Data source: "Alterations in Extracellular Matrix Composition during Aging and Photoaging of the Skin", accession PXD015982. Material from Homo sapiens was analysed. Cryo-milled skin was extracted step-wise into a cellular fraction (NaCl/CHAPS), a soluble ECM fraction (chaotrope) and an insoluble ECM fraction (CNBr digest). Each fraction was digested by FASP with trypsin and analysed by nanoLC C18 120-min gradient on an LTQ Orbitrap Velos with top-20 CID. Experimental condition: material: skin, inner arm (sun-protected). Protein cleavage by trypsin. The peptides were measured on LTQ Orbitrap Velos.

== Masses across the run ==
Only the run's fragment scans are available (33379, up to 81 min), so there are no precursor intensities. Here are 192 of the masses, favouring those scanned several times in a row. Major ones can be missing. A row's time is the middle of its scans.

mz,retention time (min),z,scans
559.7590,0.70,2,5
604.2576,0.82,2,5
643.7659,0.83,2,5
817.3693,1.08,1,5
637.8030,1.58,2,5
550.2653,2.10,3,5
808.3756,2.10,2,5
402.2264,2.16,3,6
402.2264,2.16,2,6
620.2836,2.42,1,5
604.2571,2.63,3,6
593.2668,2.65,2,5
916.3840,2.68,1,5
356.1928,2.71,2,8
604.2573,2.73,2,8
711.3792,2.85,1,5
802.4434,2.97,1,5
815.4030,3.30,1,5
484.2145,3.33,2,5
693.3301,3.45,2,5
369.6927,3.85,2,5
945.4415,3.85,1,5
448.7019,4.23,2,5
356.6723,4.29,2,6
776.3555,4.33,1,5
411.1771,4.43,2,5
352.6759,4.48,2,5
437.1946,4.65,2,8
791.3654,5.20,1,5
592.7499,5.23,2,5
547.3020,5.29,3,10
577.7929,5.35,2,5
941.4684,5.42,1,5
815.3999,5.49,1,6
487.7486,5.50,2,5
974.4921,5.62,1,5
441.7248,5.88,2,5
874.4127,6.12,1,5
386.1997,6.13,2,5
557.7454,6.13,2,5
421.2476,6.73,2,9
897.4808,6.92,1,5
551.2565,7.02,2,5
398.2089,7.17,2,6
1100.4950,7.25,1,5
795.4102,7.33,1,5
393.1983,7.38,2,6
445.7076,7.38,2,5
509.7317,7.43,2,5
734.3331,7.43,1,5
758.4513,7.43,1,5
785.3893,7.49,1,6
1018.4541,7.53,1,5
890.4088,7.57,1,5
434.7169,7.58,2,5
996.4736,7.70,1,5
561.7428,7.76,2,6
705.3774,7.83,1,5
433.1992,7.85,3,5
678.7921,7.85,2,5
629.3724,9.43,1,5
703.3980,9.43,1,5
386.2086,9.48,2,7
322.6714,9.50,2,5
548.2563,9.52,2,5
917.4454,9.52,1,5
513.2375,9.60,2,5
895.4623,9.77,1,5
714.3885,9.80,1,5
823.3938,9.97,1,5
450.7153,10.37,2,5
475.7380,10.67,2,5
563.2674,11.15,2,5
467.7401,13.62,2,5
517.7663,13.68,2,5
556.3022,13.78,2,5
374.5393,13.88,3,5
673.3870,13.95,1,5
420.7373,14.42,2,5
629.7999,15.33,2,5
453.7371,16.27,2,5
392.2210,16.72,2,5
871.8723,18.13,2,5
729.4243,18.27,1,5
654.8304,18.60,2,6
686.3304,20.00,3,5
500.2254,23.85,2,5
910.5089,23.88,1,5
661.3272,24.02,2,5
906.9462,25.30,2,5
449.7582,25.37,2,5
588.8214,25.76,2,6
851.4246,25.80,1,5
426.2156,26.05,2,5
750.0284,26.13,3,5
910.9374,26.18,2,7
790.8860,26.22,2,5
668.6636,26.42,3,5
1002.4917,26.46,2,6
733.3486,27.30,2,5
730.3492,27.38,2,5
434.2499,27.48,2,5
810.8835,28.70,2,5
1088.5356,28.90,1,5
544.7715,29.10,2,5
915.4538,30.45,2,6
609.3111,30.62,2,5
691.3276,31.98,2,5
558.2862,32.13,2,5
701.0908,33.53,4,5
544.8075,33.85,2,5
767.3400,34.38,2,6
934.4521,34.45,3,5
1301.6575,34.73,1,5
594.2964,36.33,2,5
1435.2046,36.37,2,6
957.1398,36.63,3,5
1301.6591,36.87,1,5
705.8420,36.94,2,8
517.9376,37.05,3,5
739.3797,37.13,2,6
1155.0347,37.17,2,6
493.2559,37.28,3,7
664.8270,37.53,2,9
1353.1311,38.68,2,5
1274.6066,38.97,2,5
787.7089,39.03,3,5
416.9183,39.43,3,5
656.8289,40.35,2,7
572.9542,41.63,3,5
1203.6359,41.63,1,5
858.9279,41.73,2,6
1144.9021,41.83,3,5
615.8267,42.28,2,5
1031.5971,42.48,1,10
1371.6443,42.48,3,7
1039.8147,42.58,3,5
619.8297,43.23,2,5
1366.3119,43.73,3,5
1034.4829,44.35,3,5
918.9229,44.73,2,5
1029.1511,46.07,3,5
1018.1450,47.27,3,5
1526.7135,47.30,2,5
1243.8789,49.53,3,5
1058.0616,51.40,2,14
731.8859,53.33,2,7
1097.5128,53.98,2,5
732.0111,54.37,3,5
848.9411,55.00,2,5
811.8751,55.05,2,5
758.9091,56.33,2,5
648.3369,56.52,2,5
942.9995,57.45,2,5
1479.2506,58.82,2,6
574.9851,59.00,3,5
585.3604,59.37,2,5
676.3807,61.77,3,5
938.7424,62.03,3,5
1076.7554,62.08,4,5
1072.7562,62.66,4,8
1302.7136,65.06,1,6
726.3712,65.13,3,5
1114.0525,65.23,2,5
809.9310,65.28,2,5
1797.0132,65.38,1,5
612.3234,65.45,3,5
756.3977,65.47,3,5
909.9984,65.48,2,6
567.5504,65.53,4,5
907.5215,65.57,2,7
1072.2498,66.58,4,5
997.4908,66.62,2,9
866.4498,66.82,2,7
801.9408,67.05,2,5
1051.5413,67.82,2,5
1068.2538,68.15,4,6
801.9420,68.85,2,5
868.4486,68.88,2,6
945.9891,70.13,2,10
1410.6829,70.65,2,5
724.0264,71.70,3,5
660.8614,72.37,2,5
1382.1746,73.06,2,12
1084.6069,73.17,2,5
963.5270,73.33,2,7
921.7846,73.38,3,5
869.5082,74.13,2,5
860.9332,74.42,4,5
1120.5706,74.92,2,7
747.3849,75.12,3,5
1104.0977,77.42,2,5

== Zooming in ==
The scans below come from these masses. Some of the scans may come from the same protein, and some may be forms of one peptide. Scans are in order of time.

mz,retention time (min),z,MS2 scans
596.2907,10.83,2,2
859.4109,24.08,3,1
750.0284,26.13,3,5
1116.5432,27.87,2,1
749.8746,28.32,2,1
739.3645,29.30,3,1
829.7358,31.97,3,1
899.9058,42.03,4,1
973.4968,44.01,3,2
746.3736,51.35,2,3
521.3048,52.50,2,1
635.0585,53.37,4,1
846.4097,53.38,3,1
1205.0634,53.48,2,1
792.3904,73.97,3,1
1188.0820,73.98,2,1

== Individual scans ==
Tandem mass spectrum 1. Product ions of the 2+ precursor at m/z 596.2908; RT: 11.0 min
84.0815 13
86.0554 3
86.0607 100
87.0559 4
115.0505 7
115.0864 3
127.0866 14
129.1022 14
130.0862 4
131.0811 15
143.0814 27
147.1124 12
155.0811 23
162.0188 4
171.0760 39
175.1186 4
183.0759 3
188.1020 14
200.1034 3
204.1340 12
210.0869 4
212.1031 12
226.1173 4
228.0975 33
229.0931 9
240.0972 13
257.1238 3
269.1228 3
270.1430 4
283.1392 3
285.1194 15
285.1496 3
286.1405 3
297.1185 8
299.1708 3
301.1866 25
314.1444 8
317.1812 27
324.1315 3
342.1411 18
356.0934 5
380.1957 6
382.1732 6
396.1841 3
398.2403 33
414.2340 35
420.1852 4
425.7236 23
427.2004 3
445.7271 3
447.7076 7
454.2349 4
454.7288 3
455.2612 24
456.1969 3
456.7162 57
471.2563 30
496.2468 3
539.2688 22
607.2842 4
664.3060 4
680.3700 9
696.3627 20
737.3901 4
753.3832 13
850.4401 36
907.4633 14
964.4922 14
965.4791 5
Potential peptides:
- GGP(+15.99)GGPGPQGPP(+15.99)GK (0.65)
- GGP(+15.99)GGP(+15.99)GPQGPPGK (0.10)
- something unlisted (0.25)
The peaks do not settle the modification site.
From: Collagen alpha-1(III) chain (COL3A1, P02461), if the peptide is right
Annotated peaks, assuming the first:
mz,ion
84.0815,Imm-K-NH3
87.0559,a2
115.0505,b2
129.1022,y1-H2O
130.0862,y1-NH3
147.1124,y1
200.1034,a3
204.1340,y2
210.0869,b3-H2O
212.1031,int. GGP
228.0975,b3
257.1238,a4
269.1228,int. GGPG
283.1392,int. GPQ
285.1194,b4
299.1708,y3-H2O
314.1444,a5
317.1812,y3
324.1315,b5-H2O
342.1411,b5
382.1732,int. P(+15.99)GGPG
396.1841,int. QGPP(+15.99)
414.2340,y4
425.7236,y9²⁺
454.2349,y10²⁺
471.2563,y5
539.2688,y12²⁺
696.3627,y7
753.3832,y8
850.4401,y9
907.4633,y10
964.4922,y11

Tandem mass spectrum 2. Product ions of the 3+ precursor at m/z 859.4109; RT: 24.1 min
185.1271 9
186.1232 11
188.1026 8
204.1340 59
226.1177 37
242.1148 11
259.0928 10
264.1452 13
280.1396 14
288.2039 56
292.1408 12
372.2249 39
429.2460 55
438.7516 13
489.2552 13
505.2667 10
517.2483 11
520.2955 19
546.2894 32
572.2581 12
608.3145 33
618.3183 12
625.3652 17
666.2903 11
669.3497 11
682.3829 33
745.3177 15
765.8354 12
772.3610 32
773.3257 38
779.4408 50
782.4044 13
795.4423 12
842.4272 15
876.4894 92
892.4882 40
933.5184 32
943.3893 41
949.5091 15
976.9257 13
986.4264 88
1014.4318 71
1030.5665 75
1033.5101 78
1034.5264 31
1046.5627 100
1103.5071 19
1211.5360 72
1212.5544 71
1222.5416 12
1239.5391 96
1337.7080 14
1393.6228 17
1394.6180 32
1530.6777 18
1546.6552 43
Potential peptides:
- GDRGENGSP(+15.99)GAPGAPGHP(+15.99)GPPGPVGPAGK (0.65)
- something unlisted (0.35)
From: Collagen alpha-1(III) chain (COL3A1, P02461), if the peptide is right
Annotated peaks:
mz,ion
186.1232,y2-H2O
204.1340,y2
226.1177,int. GAP
242.1148,int. P(+15.99)GA
292.1408,int. PGH
372.2249,y4
429.2460,y5
438.7516,y10²⁺
625.3652,y7
669.3497,y15²⁺
682.3829,y8
765.8354,b17²⁺
773.3257,b8
779.4408,y9
876.4894,y10
933.5184,y11
943.3893,b10
986.4264,a11
1014.4318,b11
1046.5627,y12
1211.5360,a14
1239.5391,b14
1337.7080,y15
1393.6228,b16
1530.6777,b17

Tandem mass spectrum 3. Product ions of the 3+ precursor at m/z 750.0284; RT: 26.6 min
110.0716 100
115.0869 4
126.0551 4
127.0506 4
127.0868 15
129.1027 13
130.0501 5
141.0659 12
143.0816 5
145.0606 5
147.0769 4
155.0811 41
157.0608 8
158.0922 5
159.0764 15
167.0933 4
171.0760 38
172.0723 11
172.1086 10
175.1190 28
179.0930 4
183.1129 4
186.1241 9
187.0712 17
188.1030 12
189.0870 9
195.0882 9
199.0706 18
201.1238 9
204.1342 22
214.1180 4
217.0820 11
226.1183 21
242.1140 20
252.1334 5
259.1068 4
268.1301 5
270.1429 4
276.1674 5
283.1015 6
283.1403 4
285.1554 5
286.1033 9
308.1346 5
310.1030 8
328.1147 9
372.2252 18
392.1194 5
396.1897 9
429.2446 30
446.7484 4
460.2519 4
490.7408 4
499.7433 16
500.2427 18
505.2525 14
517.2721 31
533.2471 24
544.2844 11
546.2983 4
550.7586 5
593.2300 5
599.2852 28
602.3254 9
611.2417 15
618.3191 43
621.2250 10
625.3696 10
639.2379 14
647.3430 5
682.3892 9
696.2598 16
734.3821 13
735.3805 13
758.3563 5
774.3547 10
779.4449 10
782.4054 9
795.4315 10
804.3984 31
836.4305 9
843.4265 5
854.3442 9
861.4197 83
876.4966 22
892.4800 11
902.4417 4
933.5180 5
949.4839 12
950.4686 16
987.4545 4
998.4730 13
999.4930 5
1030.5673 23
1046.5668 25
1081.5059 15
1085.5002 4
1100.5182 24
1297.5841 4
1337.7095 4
Potential peptides:
- GENGSP(+15.99)GAPGAPGHP(+15.99)GPPGPVGPAGK (0.10)
- GENGSPGAP(+15.99)GAPGHP(+15.99)GPPGPVGPAGK (0.10)
- GENGSP(+15.99)GAPGAP(+15.99)GHPGPPGPVGPAGK (0.05)
- GENGSPGAP(+15.99)GAP(+15.99)GHPGPPGPVGPAGK (0.05)
- something unlisted (0.70)
The peaks do not settle the modification site.
From: Collagen alpha-1(III) chain (COL3A1, P02461), if the peptide is right
Annotated peaks, assuming the first:
mz,ion
110.0716,Imm-H
129.1027,y1-H2O
159.0764,a2
186.1241,y2-H2O
187.0712,b2
204.1342,y2
226.1183,int. GAP
242.1140,int. P(+15.99)GA
252.1334,int. GPP
259.1068,int. NGS
268.1301,int. P(+15.99)GP
283.1015,b3-H2O
283.1403,int. GAPG
308.1346,int. GHP(+15.99)
372.2252,y4
396.1897,int. P(+15.99)GAPG
429.2446,y5
625.3696,y7
682.3892,y8
779.4449,y9
876.4966,y10
933.5180,y11
987.4545,b23²⁺
1046.5668,y12
1337.7095,y15

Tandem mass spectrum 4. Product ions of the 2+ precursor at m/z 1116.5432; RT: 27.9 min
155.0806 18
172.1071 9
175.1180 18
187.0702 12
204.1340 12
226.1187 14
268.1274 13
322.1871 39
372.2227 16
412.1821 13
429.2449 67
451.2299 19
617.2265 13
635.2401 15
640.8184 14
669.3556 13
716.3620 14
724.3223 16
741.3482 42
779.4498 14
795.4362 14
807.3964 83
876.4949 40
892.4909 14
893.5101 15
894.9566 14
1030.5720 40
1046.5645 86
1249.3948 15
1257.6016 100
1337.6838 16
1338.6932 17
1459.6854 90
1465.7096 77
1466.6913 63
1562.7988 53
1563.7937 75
Potential peptides:
- GENGSPGAPGAPGHPGPP(+15.99)GPVGPAGK (0.15)
- GENGSPGAPGAPGHP(+15.99)GPPGPVGPAGK (0.10)
- GENGSPGAPGAP(+15.99)GHPGPPGPVGPAGK (0.10)
- something unlisted (0.65)
The peaks do not settle the modification site.
From: Collagen alpha-1(III) chain (COL3A1, P02461), if the peptide is right
Annotated peaks, assuming the first:
mz,ion
187.0702,b2
204.1340,y2
226.1187,int. PGA
268.1274,int. GPP(+15.99)
372.2227,y4
429.2449,y5
451.2299,int. PGAPGA
669.3556,y15²⁺
795.4362,y9
892.4909,y10
1046.5645,y12
1337.6838,y15
1338.6932,y15+i
1562.7988,y18
1563.7937,y18+i

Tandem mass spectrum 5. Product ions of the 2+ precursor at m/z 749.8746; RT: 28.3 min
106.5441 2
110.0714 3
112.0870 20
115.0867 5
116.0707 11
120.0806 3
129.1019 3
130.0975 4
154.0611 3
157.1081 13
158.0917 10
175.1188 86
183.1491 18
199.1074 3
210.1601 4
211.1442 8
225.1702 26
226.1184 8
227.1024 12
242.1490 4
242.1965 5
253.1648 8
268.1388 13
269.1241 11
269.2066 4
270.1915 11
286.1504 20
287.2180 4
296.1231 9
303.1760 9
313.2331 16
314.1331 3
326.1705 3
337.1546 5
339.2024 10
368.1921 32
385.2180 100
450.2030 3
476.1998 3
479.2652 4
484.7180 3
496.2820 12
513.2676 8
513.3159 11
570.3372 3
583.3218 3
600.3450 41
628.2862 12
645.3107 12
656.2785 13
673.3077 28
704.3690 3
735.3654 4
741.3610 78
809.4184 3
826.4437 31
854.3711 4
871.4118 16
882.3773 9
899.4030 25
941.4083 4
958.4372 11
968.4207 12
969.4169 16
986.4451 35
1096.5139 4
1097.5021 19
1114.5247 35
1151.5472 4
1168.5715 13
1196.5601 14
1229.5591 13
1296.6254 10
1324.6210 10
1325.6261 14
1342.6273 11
Potential peptides:
- RLDQC(+57.02)PESPLQR (0.99)
From: Keratinocyte proline-rich protein (KPRP, Q5T749) (or a close relative)
Annotated peaks:
mz,ion
112.0870,Imm-R-NH3
157.1081,y1-H2O
158.0917,y1-NH3
175.1188,y1
183.1491,int. PL-CO
199.1074,int. PE-CO
211.1442,int. PL
227.1024,int. PE
242.1490,int. LQ
242.1965,a2
253.1648,b2-NH3
270.1915,b2
286.1504,y2-NH3
296.1231,int. PES-H2O
303.1760,y2
314.1331,int. PES
339.2024,int. PLQ
368.1921,b3-NH3
385.2180,b3
450.2030,b7²⁺
484.7180,b8-H2O²⁺
496.2820,y4-NH3
513.3159,y4
583.3218,y5-NH3
600.3450,y5
645.3107,a5
656.2785,b5-NH3
673.3077,b5
741.3610,parent-NH3²⁺
809.4184,y7-NH3
826.4437,y7
871.4118,a7
882.3773,b7-NH3
899.4030,b7
958.4372,a8
968.4207,b8-H2O
969.4169,b8-NH3
986.4451,b8
1096.5139,y9-H2O
1097.5021,y9-NH3
1114.5247,y9
1168.5715,a10
1196.5601,b10
1229.5591,y10
1296.6254,a11
1324.6210,b11
1325.6261,y11-NH3
1342.6273,y11

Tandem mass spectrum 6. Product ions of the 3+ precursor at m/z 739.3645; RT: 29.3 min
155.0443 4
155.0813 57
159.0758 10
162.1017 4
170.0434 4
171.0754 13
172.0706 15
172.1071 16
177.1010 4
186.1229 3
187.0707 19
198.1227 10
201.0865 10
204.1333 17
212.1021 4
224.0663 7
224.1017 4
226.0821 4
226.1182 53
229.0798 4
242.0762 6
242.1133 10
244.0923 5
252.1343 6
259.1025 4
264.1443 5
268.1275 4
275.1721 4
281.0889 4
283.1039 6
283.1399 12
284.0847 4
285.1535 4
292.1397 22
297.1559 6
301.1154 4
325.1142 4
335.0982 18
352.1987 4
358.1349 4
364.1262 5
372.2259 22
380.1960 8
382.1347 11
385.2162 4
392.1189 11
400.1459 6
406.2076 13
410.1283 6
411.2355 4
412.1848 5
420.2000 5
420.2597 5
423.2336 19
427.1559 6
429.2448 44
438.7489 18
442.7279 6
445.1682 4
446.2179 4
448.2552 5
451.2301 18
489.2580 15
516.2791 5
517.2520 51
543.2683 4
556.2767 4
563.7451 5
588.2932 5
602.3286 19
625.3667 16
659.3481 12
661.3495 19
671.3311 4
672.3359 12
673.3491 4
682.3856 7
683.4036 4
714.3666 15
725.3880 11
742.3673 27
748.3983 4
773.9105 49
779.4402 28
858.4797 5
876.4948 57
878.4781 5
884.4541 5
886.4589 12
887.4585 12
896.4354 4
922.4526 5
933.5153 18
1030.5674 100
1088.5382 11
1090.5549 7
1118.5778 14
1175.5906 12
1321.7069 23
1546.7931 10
Potential peptides:
- GENGSPGAPGAPGHPGPPGPVGPAGK (0.99)
From: Collagen alpha-1(III) chain (COL3A1, P02461)
Annotated peaks:
mz,ion
155.0813,int. PG
159.0758,a2
172.0706,int. NG
186.1229,y2-H2O
187.0707,b2
204.1333,y2
224.1017,int. GSP-H2O
226.0821,int. EN-H2O
226.1182,int. PGA
242.1133,int. GSP
244.0923,int. EN
252.1343,int. PGP
259.1025,int. NGS
275.1721,y3
283.1039,b3-H2O
283.1399,int. GAPG
284.0847,b3-NH3
292.1397,int. PGH
297.1559,int. APGA
301.1154,b3
358.1349,b4
372.2259,y4
406.2076,int. PGPPG
427.1559,b5-H2O
429.2448,y5
438.7489,y10²⁺
445.1682,b5
446.2179,int. PGHPG
448.2552,int. PPGPV
451.2301,int. PGAPGA
517.2520,int. PGAPGH
543.2683,int. PGHPGP
625.3667,y7
661.3495,y15²⁺
682.3856,y8
725.3880,y17²⁺
773.9105,y18²⁺
779.4402,y9
876.4948,y10
886.4589,y21²⁺
933.5153,y11
1030.5674,y12
1321.7069,y15
1546.7931,y18

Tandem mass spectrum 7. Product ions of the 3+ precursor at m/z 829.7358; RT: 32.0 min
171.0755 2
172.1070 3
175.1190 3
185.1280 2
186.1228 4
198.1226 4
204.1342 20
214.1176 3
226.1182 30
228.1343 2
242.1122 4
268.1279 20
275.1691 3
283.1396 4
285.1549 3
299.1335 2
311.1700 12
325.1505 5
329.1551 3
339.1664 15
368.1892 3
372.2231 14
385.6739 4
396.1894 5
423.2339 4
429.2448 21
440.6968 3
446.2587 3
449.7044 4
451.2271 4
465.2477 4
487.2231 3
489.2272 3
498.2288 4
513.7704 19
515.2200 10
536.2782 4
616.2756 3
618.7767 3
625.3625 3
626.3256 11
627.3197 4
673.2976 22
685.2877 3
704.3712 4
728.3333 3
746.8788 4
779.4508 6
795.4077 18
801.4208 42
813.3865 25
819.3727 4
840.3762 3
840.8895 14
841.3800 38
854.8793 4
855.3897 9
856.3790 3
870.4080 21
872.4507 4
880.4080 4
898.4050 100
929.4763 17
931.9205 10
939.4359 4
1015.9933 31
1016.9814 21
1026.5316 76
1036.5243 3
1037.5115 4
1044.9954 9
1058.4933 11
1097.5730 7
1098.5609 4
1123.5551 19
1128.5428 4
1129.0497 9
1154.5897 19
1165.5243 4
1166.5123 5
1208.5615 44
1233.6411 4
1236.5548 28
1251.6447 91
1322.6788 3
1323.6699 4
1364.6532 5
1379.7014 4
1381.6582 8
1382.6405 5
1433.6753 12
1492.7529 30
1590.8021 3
Potential peptides:
- DRGENGSPGAPGAPGHPGPPGPVGPAGK (0.45)
- something unlisted (0.55)
From: Collagen alpha-1(III) chain (COL3A1, P02461), if the peptide is right
Annotated peaks:
mz,ion
186.1228,y2-H2O
204.1342,y2
275.1691,y3
329.1551,b3
372.2231,y4
429.2448,y5
625.3625,y7
779.4508,y9
854.8793,b19²⁺
931.9205,b21²⁺
1058.4933,b24²⁺
1166.5123,b13

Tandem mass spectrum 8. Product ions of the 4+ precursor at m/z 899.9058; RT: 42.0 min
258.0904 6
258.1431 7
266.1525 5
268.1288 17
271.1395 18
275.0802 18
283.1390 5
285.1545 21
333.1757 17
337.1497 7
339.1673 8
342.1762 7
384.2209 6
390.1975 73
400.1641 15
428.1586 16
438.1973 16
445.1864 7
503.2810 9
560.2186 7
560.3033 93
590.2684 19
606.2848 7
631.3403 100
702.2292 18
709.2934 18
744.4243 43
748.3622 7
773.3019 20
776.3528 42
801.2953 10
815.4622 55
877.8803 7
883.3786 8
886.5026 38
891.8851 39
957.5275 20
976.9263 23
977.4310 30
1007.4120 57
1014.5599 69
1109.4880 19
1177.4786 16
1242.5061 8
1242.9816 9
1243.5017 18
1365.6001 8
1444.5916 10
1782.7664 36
Potential peptides:
- GSEGSPGHP(+15.99)GQP(+15.99)GPP(+15.99)GP(+15.99)PGAP(+15.99)GPC(+57.02)C(+57.02)GGVGAAAIAGIGGEK (0.10)
- GSEGSPGHP(+15.99)GQP(+15.99)GP(+15.99)PGPP(+15.99)GAP(+15.99)GPC(+57.02)C(+57.02)GGVGAAAIAGIGGEK (0.10)
- GSEGSPGHP(+15.99)GQP(+15.99)GPPGP(+15.99)P(+15.99)GAP(+15.99)GPC(+57.02)C(+57.02)GGVGAAAIAGIGGEK (0.05)
- GSEGSPGHP(+15.99)GQP(+15.99)GP(+15.99)P(+15.99)GPPGAP(+15.99)GPC(+57.02)C(+57.02)GGVGAAAIAGIGGEK (0.05)
- something unlisted (0.70)
The peaks do not settle the modification site.
From: Collagen alpha-1(III) chain (COL3A1, P02461), if the peptide is right
Annotated peaks, assuming the first:
mz,ion
258.0904,int. PC(+57.02)
258.1431,y2-H2O
268.1288,int. P(+15.99)GP
271.1395,int. GGVG
275.0802,int. C(+57.02)GG
285.1545,int. GVGA
333.1757,y3
339.1673,int. P(+15.99)PGA
390.1975,y4
428.1586,int. P(+15.99)GPC(+57.02)
438.1973,int. P(+15.99)GPP(+15.99)G
503.2810,y5
560.3033,y6
590.2684,int. PGHP(+15.99)GQ
631.3403,y7
709.2934,b8
744.4243,y8
815.4622,y9
883.3786,b20-NH3²⁺
886.5026,y10
891.8851,b20²⁺
957.5275,y11
976.9263,b22²⁺
977.4310,b22²⁺+i
1007.4120,b11
1014.5599,y12
1177.4786,b13
1242.5061,b27²⁺
1444.5916,b16
1782.7664,b20

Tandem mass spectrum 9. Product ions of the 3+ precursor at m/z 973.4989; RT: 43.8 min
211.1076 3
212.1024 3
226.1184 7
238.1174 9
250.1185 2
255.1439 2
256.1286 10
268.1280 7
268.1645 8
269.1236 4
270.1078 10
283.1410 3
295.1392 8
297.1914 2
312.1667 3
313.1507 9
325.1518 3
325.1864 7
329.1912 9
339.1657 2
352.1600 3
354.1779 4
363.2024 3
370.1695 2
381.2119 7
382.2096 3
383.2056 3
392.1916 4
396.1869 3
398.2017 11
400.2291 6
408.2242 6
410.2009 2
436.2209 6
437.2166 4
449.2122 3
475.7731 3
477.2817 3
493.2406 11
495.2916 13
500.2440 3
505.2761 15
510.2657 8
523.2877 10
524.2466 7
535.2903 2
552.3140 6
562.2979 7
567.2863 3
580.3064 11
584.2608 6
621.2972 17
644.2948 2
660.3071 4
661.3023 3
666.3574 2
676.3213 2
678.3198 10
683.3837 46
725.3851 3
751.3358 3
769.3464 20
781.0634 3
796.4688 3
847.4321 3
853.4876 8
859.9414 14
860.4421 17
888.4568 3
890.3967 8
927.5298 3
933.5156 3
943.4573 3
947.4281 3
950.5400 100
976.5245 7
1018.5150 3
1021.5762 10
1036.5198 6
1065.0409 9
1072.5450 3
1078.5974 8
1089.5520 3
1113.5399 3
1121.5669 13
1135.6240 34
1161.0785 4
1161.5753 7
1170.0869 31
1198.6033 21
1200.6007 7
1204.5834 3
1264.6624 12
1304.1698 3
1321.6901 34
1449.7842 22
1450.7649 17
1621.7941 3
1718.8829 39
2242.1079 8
Potential peptides:
- GPTGPIGPP(+15.99)GPAGQPGDKGEGGAPGLP(+15.99)GIAGPR (0.75)
- something unlisted (0.25)
From: Collagen alpha-1(III) chain (COL3A1, P02461), if the peptide is right
Annotated peaks:
mz,ion
211.1076,int. PP(+15.99)
226.1184,int. QP
238.1174,b3-H2O
255.1439,y2-NH3
256.1286,b3
268.1280,int. GPP(+15.99)
268.1645,int. GPI
270.1078,int. PGD
283.1410,int. GQP
295.1392,b4-H2O
312.1667,y3-NH3
313.1507,b4
325.1518,int. GPP(+15.99)G
325.1864,int. GPIG
329.1912,y3
339.1657,int. P(+15.99)GPA
354.1779,int. PAGQ
381.2119,int. IGPP(+15.99)
382.2096,a5
383.2056,y4-NH3
392.1916,b5-H2O
396.1869,int. P(+15.99)GPAG
398.2017,int. PGDK
400.2291,y4
410.2009,b5
436.2209,int. PP(+15.99)GPA
475.7731,y10²⁺
493.2406,int. PP(+15.99)GPAG
495.2916,a6
505.2761,b6-H2O
523.2877,b6
524.2466,int. P(+15.99)GPAGQ
535.2903,int. PIGPP(+15.99)G
552.3140,a7
562.2979,b7-H2O
580.3064,b7
666.3574,y7-NH3
683.3837,y7
725.3851,y16²⁺
796.4688,y8
847.4321,b10
853.4876,y9
859.9414,y19²⁺
860.4421,y19²⁺+i
888.4568,y30³⁺
933.5156,y10-NH3
950.5400,y10
1021.5762,y11
1036.5198,y23²⁺
1065.0409,y24²⁺
1072.5450,b13
1078.5974,y12
1121.5669,y25²⁺
1135.6240,y13
1161.0785,y26-H2O²⁺
1161.5753,y26-NH3²⁺
1170.0869,y26²⁺
1198.6033,y27²⁺
1200.6007,b14
1264.6624,y14
1321.6901,y15
1449.7842,y16
1718.8829,y19
2242.1079,y25

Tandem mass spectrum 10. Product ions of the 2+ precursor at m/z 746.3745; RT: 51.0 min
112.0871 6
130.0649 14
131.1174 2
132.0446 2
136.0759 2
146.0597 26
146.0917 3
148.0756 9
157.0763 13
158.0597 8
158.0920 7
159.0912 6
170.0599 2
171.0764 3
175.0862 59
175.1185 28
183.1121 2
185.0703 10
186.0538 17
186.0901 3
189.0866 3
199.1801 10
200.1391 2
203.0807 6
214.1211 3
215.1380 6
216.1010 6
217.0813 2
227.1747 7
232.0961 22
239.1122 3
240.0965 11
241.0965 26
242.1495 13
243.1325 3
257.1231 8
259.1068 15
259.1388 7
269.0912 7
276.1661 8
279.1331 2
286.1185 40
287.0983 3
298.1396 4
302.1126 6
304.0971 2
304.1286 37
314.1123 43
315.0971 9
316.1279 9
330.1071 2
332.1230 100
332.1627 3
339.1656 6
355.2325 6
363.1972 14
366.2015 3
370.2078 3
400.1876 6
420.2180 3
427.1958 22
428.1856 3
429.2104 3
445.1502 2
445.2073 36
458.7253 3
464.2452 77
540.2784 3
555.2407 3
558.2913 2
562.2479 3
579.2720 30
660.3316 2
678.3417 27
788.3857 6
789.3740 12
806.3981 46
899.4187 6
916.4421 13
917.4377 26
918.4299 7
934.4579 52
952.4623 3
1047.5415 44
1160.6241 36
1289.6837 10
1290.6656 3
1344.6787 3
Potential peptides:
- W(+15.99)ELLQQVDTSTR (0.75)
- something unlisted (0.25)
From: Keratin, type II cytoskeletal 1 (KRT1, P04264) (or a close relative), if the peptide is right
Annotated peaks:
mz,ion
112.0871,Imm-R-NH3
158.0920,y1-NH3
159.0912,Imm-W
171.0764,int. TS-H2O
175.0862,a1
175.1185,y1
189.0866,int. TS
199.1801,int. LL-CO
215.1380,int. EL-CO
217.0813,int. DT
227.1747,int. LL
242.1495,int. LQ
243.1325,int. EL
257.1231,int. QQ
259.1388,y2-NH3
276.1661,y2
304.1286,a2
314.1123,b2-H2O
332.1230,b2
355.2325,int. LLQ
363.1972,y3
370.2078,int. LQQ
427.1958,b3-H2O
445.2073,b3
458.7253,y8-H2O²⁺
464.2452,y4
540.2784,b4-H2O
558.2913,b4
562.2479,y5-NH3
579.2720,y5
660.3316,y6-H2O
678.3417,y6
788.3857,y7-H2O
789.3740,y7-NH3
806.3981,y7
916.4421,y8-H2O
917.4377,y8-NH3
934.4579,y8
1047.5415,y9
1160.6241,y10

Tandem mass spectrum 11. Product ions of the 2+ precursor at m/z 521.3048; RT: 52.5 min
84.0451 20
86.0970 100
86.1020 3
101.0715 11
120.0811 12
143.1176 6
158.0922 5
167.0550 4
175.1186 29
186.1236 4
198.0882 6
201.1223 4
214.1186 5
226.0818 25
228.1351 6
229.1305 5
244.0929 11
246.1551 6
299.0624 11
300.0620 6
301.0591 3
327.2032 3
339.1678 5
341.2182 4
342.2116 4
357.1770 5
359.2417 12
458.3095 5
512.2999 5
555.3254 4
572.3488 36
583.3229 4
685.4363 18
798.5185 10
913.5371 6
Potential peptides:
- QDLLNVLAR (0.99)
From: PAT complex subunit CCDC47 (CCDC47, Q96A33)
Annotated peaks:
mz,ion
84.0451,Imm-Q-NH3
86.0970,Imm-L/I
101.0715,a1
158.0922,y1-NH3
175.1186,y1
186.1236,int. NV-CO
214.1186,int. NV
226.0818,b2-H2O
228.1351,int. LN
229.1305,y2-NH3
244.0929,b2
246.1551,y2
327.2032,int. LNV
339.1678,b3-H2O
341.2182,int. LLN
342.2116,y3-NH3
357.1770,b3
359.2417,y3
458.3095,y4
512.2999,parent-H2O²⁺
555.3254,y5-NH3
572.3488,y5
685.4363,y6
798.5185,y7
913.5371,y8

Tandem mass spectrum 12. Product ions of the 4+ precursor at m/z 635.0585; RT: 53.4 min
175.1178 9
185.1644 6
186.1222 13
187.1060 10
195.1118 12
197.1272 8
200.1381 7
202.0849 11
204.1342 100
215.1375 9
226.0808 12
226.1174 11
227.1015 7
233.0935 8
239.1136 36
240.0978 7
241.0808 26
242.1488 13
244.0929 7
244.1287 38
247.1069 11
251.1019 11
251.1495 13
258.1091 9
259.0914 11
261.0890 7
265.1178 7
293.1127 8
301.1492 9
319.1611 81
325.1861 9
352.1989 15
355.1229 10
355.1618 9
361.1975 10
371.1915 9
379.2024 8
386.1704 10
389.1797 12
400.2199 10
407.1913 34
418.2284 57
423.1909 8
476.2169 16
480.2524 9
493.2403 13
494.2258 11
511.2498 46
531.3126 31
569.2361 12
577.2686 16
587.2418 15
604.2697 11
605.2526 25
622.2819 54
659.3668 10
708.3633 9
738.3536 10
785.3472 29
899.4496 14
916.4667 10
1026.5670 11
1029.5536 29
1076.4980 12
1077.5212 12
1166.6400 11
Potential peptides:
- KDYSQYEENITHLQEQIVDGK (0.99)
From: Keratin, type I cytoskeletal 23 (KRT23, Q9C075) (or a close relative)
Annotated peaks:
mz,ion
186.1222,y2-H2O
187.1060,y2-NH3
197.1272,int. IT-H2O
204.1342,y2
215.1375,int. IT
226.0808,int. EN-H2O
226.1174,b2-H2O
227.1015,b2-NH3
233.0935,int. YS-H2O
239.1136,int. TH
240.0978,int. QE-H2O
241.0808,int. EE-H2O
242.1488,int. LQ
244.0929,int. EN
244.1287,b2
251.1019,int. YS
251.1495,int. HL
258.1091,int. QE
259.0914,int. EE
265.1178,int. YE-CO
293.1127,int. YE
301.1492,y3-H2O
319.1611,y3
352.1989,int. ITH
371.1915,int. LQE
389.1797,b3-H2O
400.2199,y4-H2O
407.1913,b3
418.2284,y4
476.2169,b4-H2O
480.2524,int. THLQ
494.2258,b4
531.3126,y5
604.2697,b5-H2O
605.2526,b5-NH3
622.2819,b5
659.3668,y6
785.3472,b6
899.4496,y8-NH3
916.4667,y8
1029.5536,y9

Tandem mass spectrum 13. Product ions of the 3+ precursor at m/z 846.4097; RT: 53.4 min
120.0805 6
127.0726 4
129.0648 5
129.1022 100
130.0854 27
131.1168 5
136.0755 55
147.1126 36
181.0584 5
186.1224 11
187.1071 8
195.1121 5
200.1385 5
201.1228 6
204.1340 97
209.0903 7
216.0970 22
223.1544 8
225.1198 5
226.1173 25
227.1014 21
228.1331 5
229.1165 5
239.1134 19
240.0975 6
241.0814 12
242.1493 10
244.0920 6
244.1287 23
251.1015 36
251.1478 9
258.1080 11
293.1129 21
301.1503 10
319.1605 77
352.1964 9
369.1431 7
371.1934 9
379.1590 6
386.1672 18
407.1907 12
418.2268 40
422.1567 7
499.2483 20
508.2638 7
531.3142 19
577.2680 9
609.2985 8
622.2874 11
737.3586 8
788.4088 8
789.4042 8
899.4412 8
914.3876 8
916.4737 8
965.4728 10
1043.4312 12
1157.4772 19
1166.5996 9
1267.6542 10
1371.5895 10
Same neutral mass as scan 12, in a different charge state and at about the same time. Recurring here: that scan's b2, b3, b5, y2, y3, y4, y5 and y8.
Potential peptides:
- KDYSQYEENITHLQEQIVDGK (0.99)
From: Keratin, type I cytoskeletal 23 (KRT23, Q9C075) (or a close relative)
Annotated peaks:
mz,ion
129.1022,y1-H2O
130.0854,y1-NH3
136.0755,Imm-Y
147.1126,y1
186.1224,y2-H2O
187.1071,y2-NH3
200.1385,int. NI-CO
204.1340,y2
216.0970,int. SQ
223.1544,int. HL-CO
226.1173,b2-H2O
227.1014,b2-NH3
228.1331,int. NI
239.1134,int. TH
240.0975,int. QE-H2O
242.1493,int. LQ
244.0920,int. EN
244.1287,b2
251.1015,int. YS
251.1478,int. HL
258.1080,int. QE
293.1129,int. YE
301.1503,y3-H2O
319.1605,y3
352.1964,int. ITH
371.1934,int. LQE
379.1590,int. YSQ
386.1672,int. QEQ
407.1907,b3
418.2268,y4
422.1567,int. YEE
499.2483,int. LQEQ
531.3142,y5
622.2874,b5
788.4088,y7
899.4412,y8-NH3
914.3876,b7
916.4737,y8
1043.4312,b8
1157.4772,b9
1166.5996,y10
1267.6542,y11
1371.5895,b11

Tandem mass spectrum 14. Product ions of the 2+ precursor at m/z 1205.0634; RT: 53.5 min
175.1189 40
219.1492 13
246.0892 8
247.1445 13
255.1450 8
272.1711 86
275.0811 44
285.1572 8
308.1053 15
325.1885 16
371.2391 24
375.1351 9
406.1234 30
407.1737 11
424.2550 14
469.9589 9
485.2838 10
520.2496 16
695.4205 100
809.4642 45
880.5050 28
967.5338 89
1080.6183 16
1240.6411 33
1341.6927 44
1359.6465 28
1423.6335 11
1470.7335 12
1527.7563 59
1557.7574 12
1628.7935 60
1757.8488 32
Potential peptides:
- VFC(+57.02)NMETGETC(+57.02)ISANPLNVPR (0.90)
From: Collagen alpha-1(III) chain (COL3A1, P02461)
Annotated peaks:
mz,ion
175.1189,y1
219.1492,a2
246.0892,int. NM
247.1445,b2
255.1450,y2-NH3
272.1711,y2
275.0811,int. C(+57.02)N
308.1053,int. FC(+57.02)
325.1885,int. NPL
371.2391,y3
375.1351,int. NME
406.1234,int. C(+57.02)NM
407.1737,b3
424.2550,int. PLNV
485.2838,y4
695.4205,y6
809.4642,y7
880.5050,y8
967.5338,y9
1080.6183,y10
1240.6411,y11
1341.6927,y12
1470.7335,y13
1527.7563,y14
1628.7935,y15
1757.8488,y16

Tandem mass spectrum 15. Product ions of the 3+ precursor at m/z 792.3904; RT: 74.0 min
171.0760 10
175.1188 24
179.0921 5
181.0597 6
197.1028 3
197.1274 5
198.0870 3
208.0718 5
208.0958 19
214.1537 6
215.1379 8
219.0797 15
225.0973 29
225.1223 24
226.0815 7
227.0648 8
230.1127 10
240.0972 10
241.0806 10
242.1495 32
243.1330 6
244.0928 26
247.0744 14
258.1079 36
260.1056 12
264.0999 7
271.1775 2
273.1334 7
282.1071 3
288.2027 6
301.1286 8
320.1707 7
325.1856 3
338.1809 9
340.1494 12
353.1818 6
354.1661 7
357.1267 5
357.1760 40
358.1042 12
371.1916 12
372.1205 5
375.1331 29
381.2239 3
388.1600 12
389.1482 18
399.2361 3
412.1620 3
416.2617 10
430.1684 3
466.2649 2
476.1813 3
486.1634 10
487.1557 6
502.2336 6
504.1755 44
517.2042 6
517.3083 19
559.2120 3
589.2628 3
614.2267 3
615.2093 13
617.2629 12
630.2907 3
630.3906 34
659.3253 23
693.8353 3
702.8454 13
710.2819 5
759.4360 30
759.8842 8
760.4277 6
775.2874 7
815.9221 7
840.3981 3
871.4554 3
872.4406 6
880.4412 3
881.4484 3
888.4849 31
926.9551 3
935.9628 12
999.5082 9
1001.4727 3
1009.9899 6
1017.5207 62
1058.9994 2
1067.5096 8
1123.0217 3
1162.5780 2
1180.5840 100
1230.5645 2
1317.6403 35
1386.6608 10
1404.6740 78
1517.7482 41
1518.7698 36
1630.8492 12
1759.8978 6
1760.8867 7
Potential peptides:
- LQDMQEIISHYEEELTQLR (0.99)
From: Keratin, type I cytoskeletal 23 (KRT23, Q9C075) (or a close relative)
Annotated peaks:
mz,ion
175.1188,y1
197.1028,int. SH-CO
197.1274,int. LT-H2O
214.1537,a2
215.1379,int. LT
219.0797,int. DM-CO
225.0973,int. SH
225.1223,b2-NH3
230.1127,int. TQ
240.0972,int. QE-H2O
242.1495,b2
243.1330,int. EI
244.0928,int. QD
247.0744,int. DM
258.1079,int. QE
260.1056,int. MQ
271.1775,y2-NH3
273.1334,int. HY-CO
288.2027,y2
301.1286,int. HY
320.1707,int. ISH-H2O
338.1809,int. ISH
340.1494,b3-NH3
353.1818,int. QEI-H2O
357.1760,b3
371.1916,int. QEI
375.1331,int. QDM
388.1600,int. SHY
389.1482,int. MQE
399.2361,y3-NH3
412.1620,int. HYE-H2O
416.2617,y3
430.1684,int. HYE
502.2336,int. MQEI
504.1755,int. DMQE
517.2042,int. SHYE
517.3083,y4
559.2120,int. HYEE
630.3906,y5
659.3253,y10²⁺
693.8353,y11-H2O²⁺
702.8454,y11²⁺
759.4360,y6
815.9221,y13²⁺
840.3981,b7-H2O
871.4554,y7-NH3
880.4412,y14²⁺
888.4849,y7
935.9628,y15-NH3²⁺
999.5082,y8-H2O
1001.4727,y16-NH3²⁺
1009.9899,y16²⁺
1017.5207,y8
1058.9994,y17-NH3²⁺
1067.5096,y17²⁺
1123.0217,y18-NH3²⁺
1162.5780,y9-H2O
1180.5840,y9
1317.6403,y10
1386.6608,y11-H2O
1404.6740,y11
1517.7482,y12
1630.8492,y13
1759.8978,y14
1760.8867,y14+i

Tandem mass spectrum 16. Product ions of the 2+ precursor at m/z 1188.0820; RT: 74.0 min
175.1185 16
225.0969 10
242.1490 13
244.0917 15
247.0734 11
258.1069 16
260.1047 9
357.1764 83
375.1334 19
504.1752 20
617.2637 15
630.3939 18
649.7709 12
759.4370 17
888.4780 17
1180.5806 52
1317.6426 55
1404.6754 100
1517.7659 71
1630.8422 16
The same neutral mass as scan 15, in a different charge state and at about the same time. The peaks in common include that scan's y5, y6, y7, y9, y10, y11, y12 and y13.
Potential peptides:
- LQDMQEIISHYEEELTQLR (0.99)
From: Keratin, type I cytoskeletal 23 (KRT23, Q9C075) (or a close relative)
Annotated peaks:
mz,ion
175.1185,y1
225.0969,int. SH
242.1490,b2
244.0917,int. QD
247.0734,int. DM
258.1069,int. QE
260.1047,int. MQ
357.1764,b3
375.1334,int. QDM
504.1752,int. DMQE
630.3939,y5
759.4370,y6
888.4780,y7
1180.5806,y9
1317.6426,y10
1404.6754,y11
1517.7659,y12
1630.8422,y13

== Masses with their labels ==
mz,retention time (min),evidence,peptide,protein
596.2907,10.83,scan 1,GGP(+15.99)GGPGPQGPP(+15.99)GK (uncertain),"COL3A1, if the peptide is right"
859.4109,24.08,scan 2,GDRGENGSP(+15.99)GAPGAPGHP(+15.99)GPPGPVGPAGK (uncertain),"COL3A1, if the peptide is right"
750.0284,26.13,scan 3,GENGSP(+15.99)GAPGAPGHP(+15.99)GPPGPVGPAGK (only a guess),"COL3A1, if the peptide is right"
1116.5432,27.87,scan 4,GENGSPGAPGAPGHPGPP(+15.99)GPVGPAGK (only a guess),"COL3A1, if the peptide is right"
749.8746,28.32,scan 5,RLDQC(+57.02)PESPLQR,KPRP (or a close relative)
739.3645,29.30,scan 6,GENGSPGAPGAPGHPGPPGPVGPAGK,COL3A1
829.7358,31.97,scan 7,DRGENGSPGAPGAPGHPGPPGPVGPAGK (only a guess),"COL3A1, if the peptide is right"
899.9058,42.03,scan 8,GSEGSPGHP(+15.99)GQP(+15.99)GPP(+15.99)GP(+15.99)PGAP(+15.99)GPC(+57.02)C(+57.02)GGVGAAAIAGIGGEK (only a guess),"COL3A1, if the peptide is right"
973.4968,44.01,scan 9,GPTGPIGPP(+15.99)GPAGQPGDKGEGGAPGLP(+15.99)GIAGPR (uncertain),"COL3A1, if the peptide is right"
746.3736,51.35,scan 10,W(+15.99)ELLQQVDTSTR (uncertain),"KRT1 (or a close relative), if the peptide is right"
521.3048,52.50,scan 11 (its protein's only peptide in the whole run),QDLLNVLAR,CCDC47 (rests on one peptide)
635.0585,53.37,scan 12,KDYSQYEENITHLQEQIVDGK,KRT23 (or a close relative)
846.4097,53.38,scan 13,KDYSQYEENITHLQEQIVDGK,KRT23 (or a close relative)
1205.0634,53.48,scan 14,VFC(+57.02)NMETGETC(+57.02)ISANPLNVPR,COL3A1
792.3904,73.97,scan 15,LQDMQEIISHYEEELTQLR,KRT23 (or a close relative)
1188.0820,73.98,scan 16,LQDMQEIISHYEEELTQLR,KRT23 (or a close relative)

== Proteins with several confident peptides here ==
- Scans 6 and 14: 2 peptides of Collagen alpha-1(III) chain (COL3A1, P02461). These scans cover residues 1035-1060 and 1292-1312 of its 1466 residues. Scans 1, 2, 3, 4, 7, 8 and 9 may belong here too.
- Scans 12, 13, 15 and 16: 2 peptides of Keratin, type I cytoskeletal 23 (KRT23, Q9C075). These scans cover residues 117-137 and 326-344 of its 422 residues.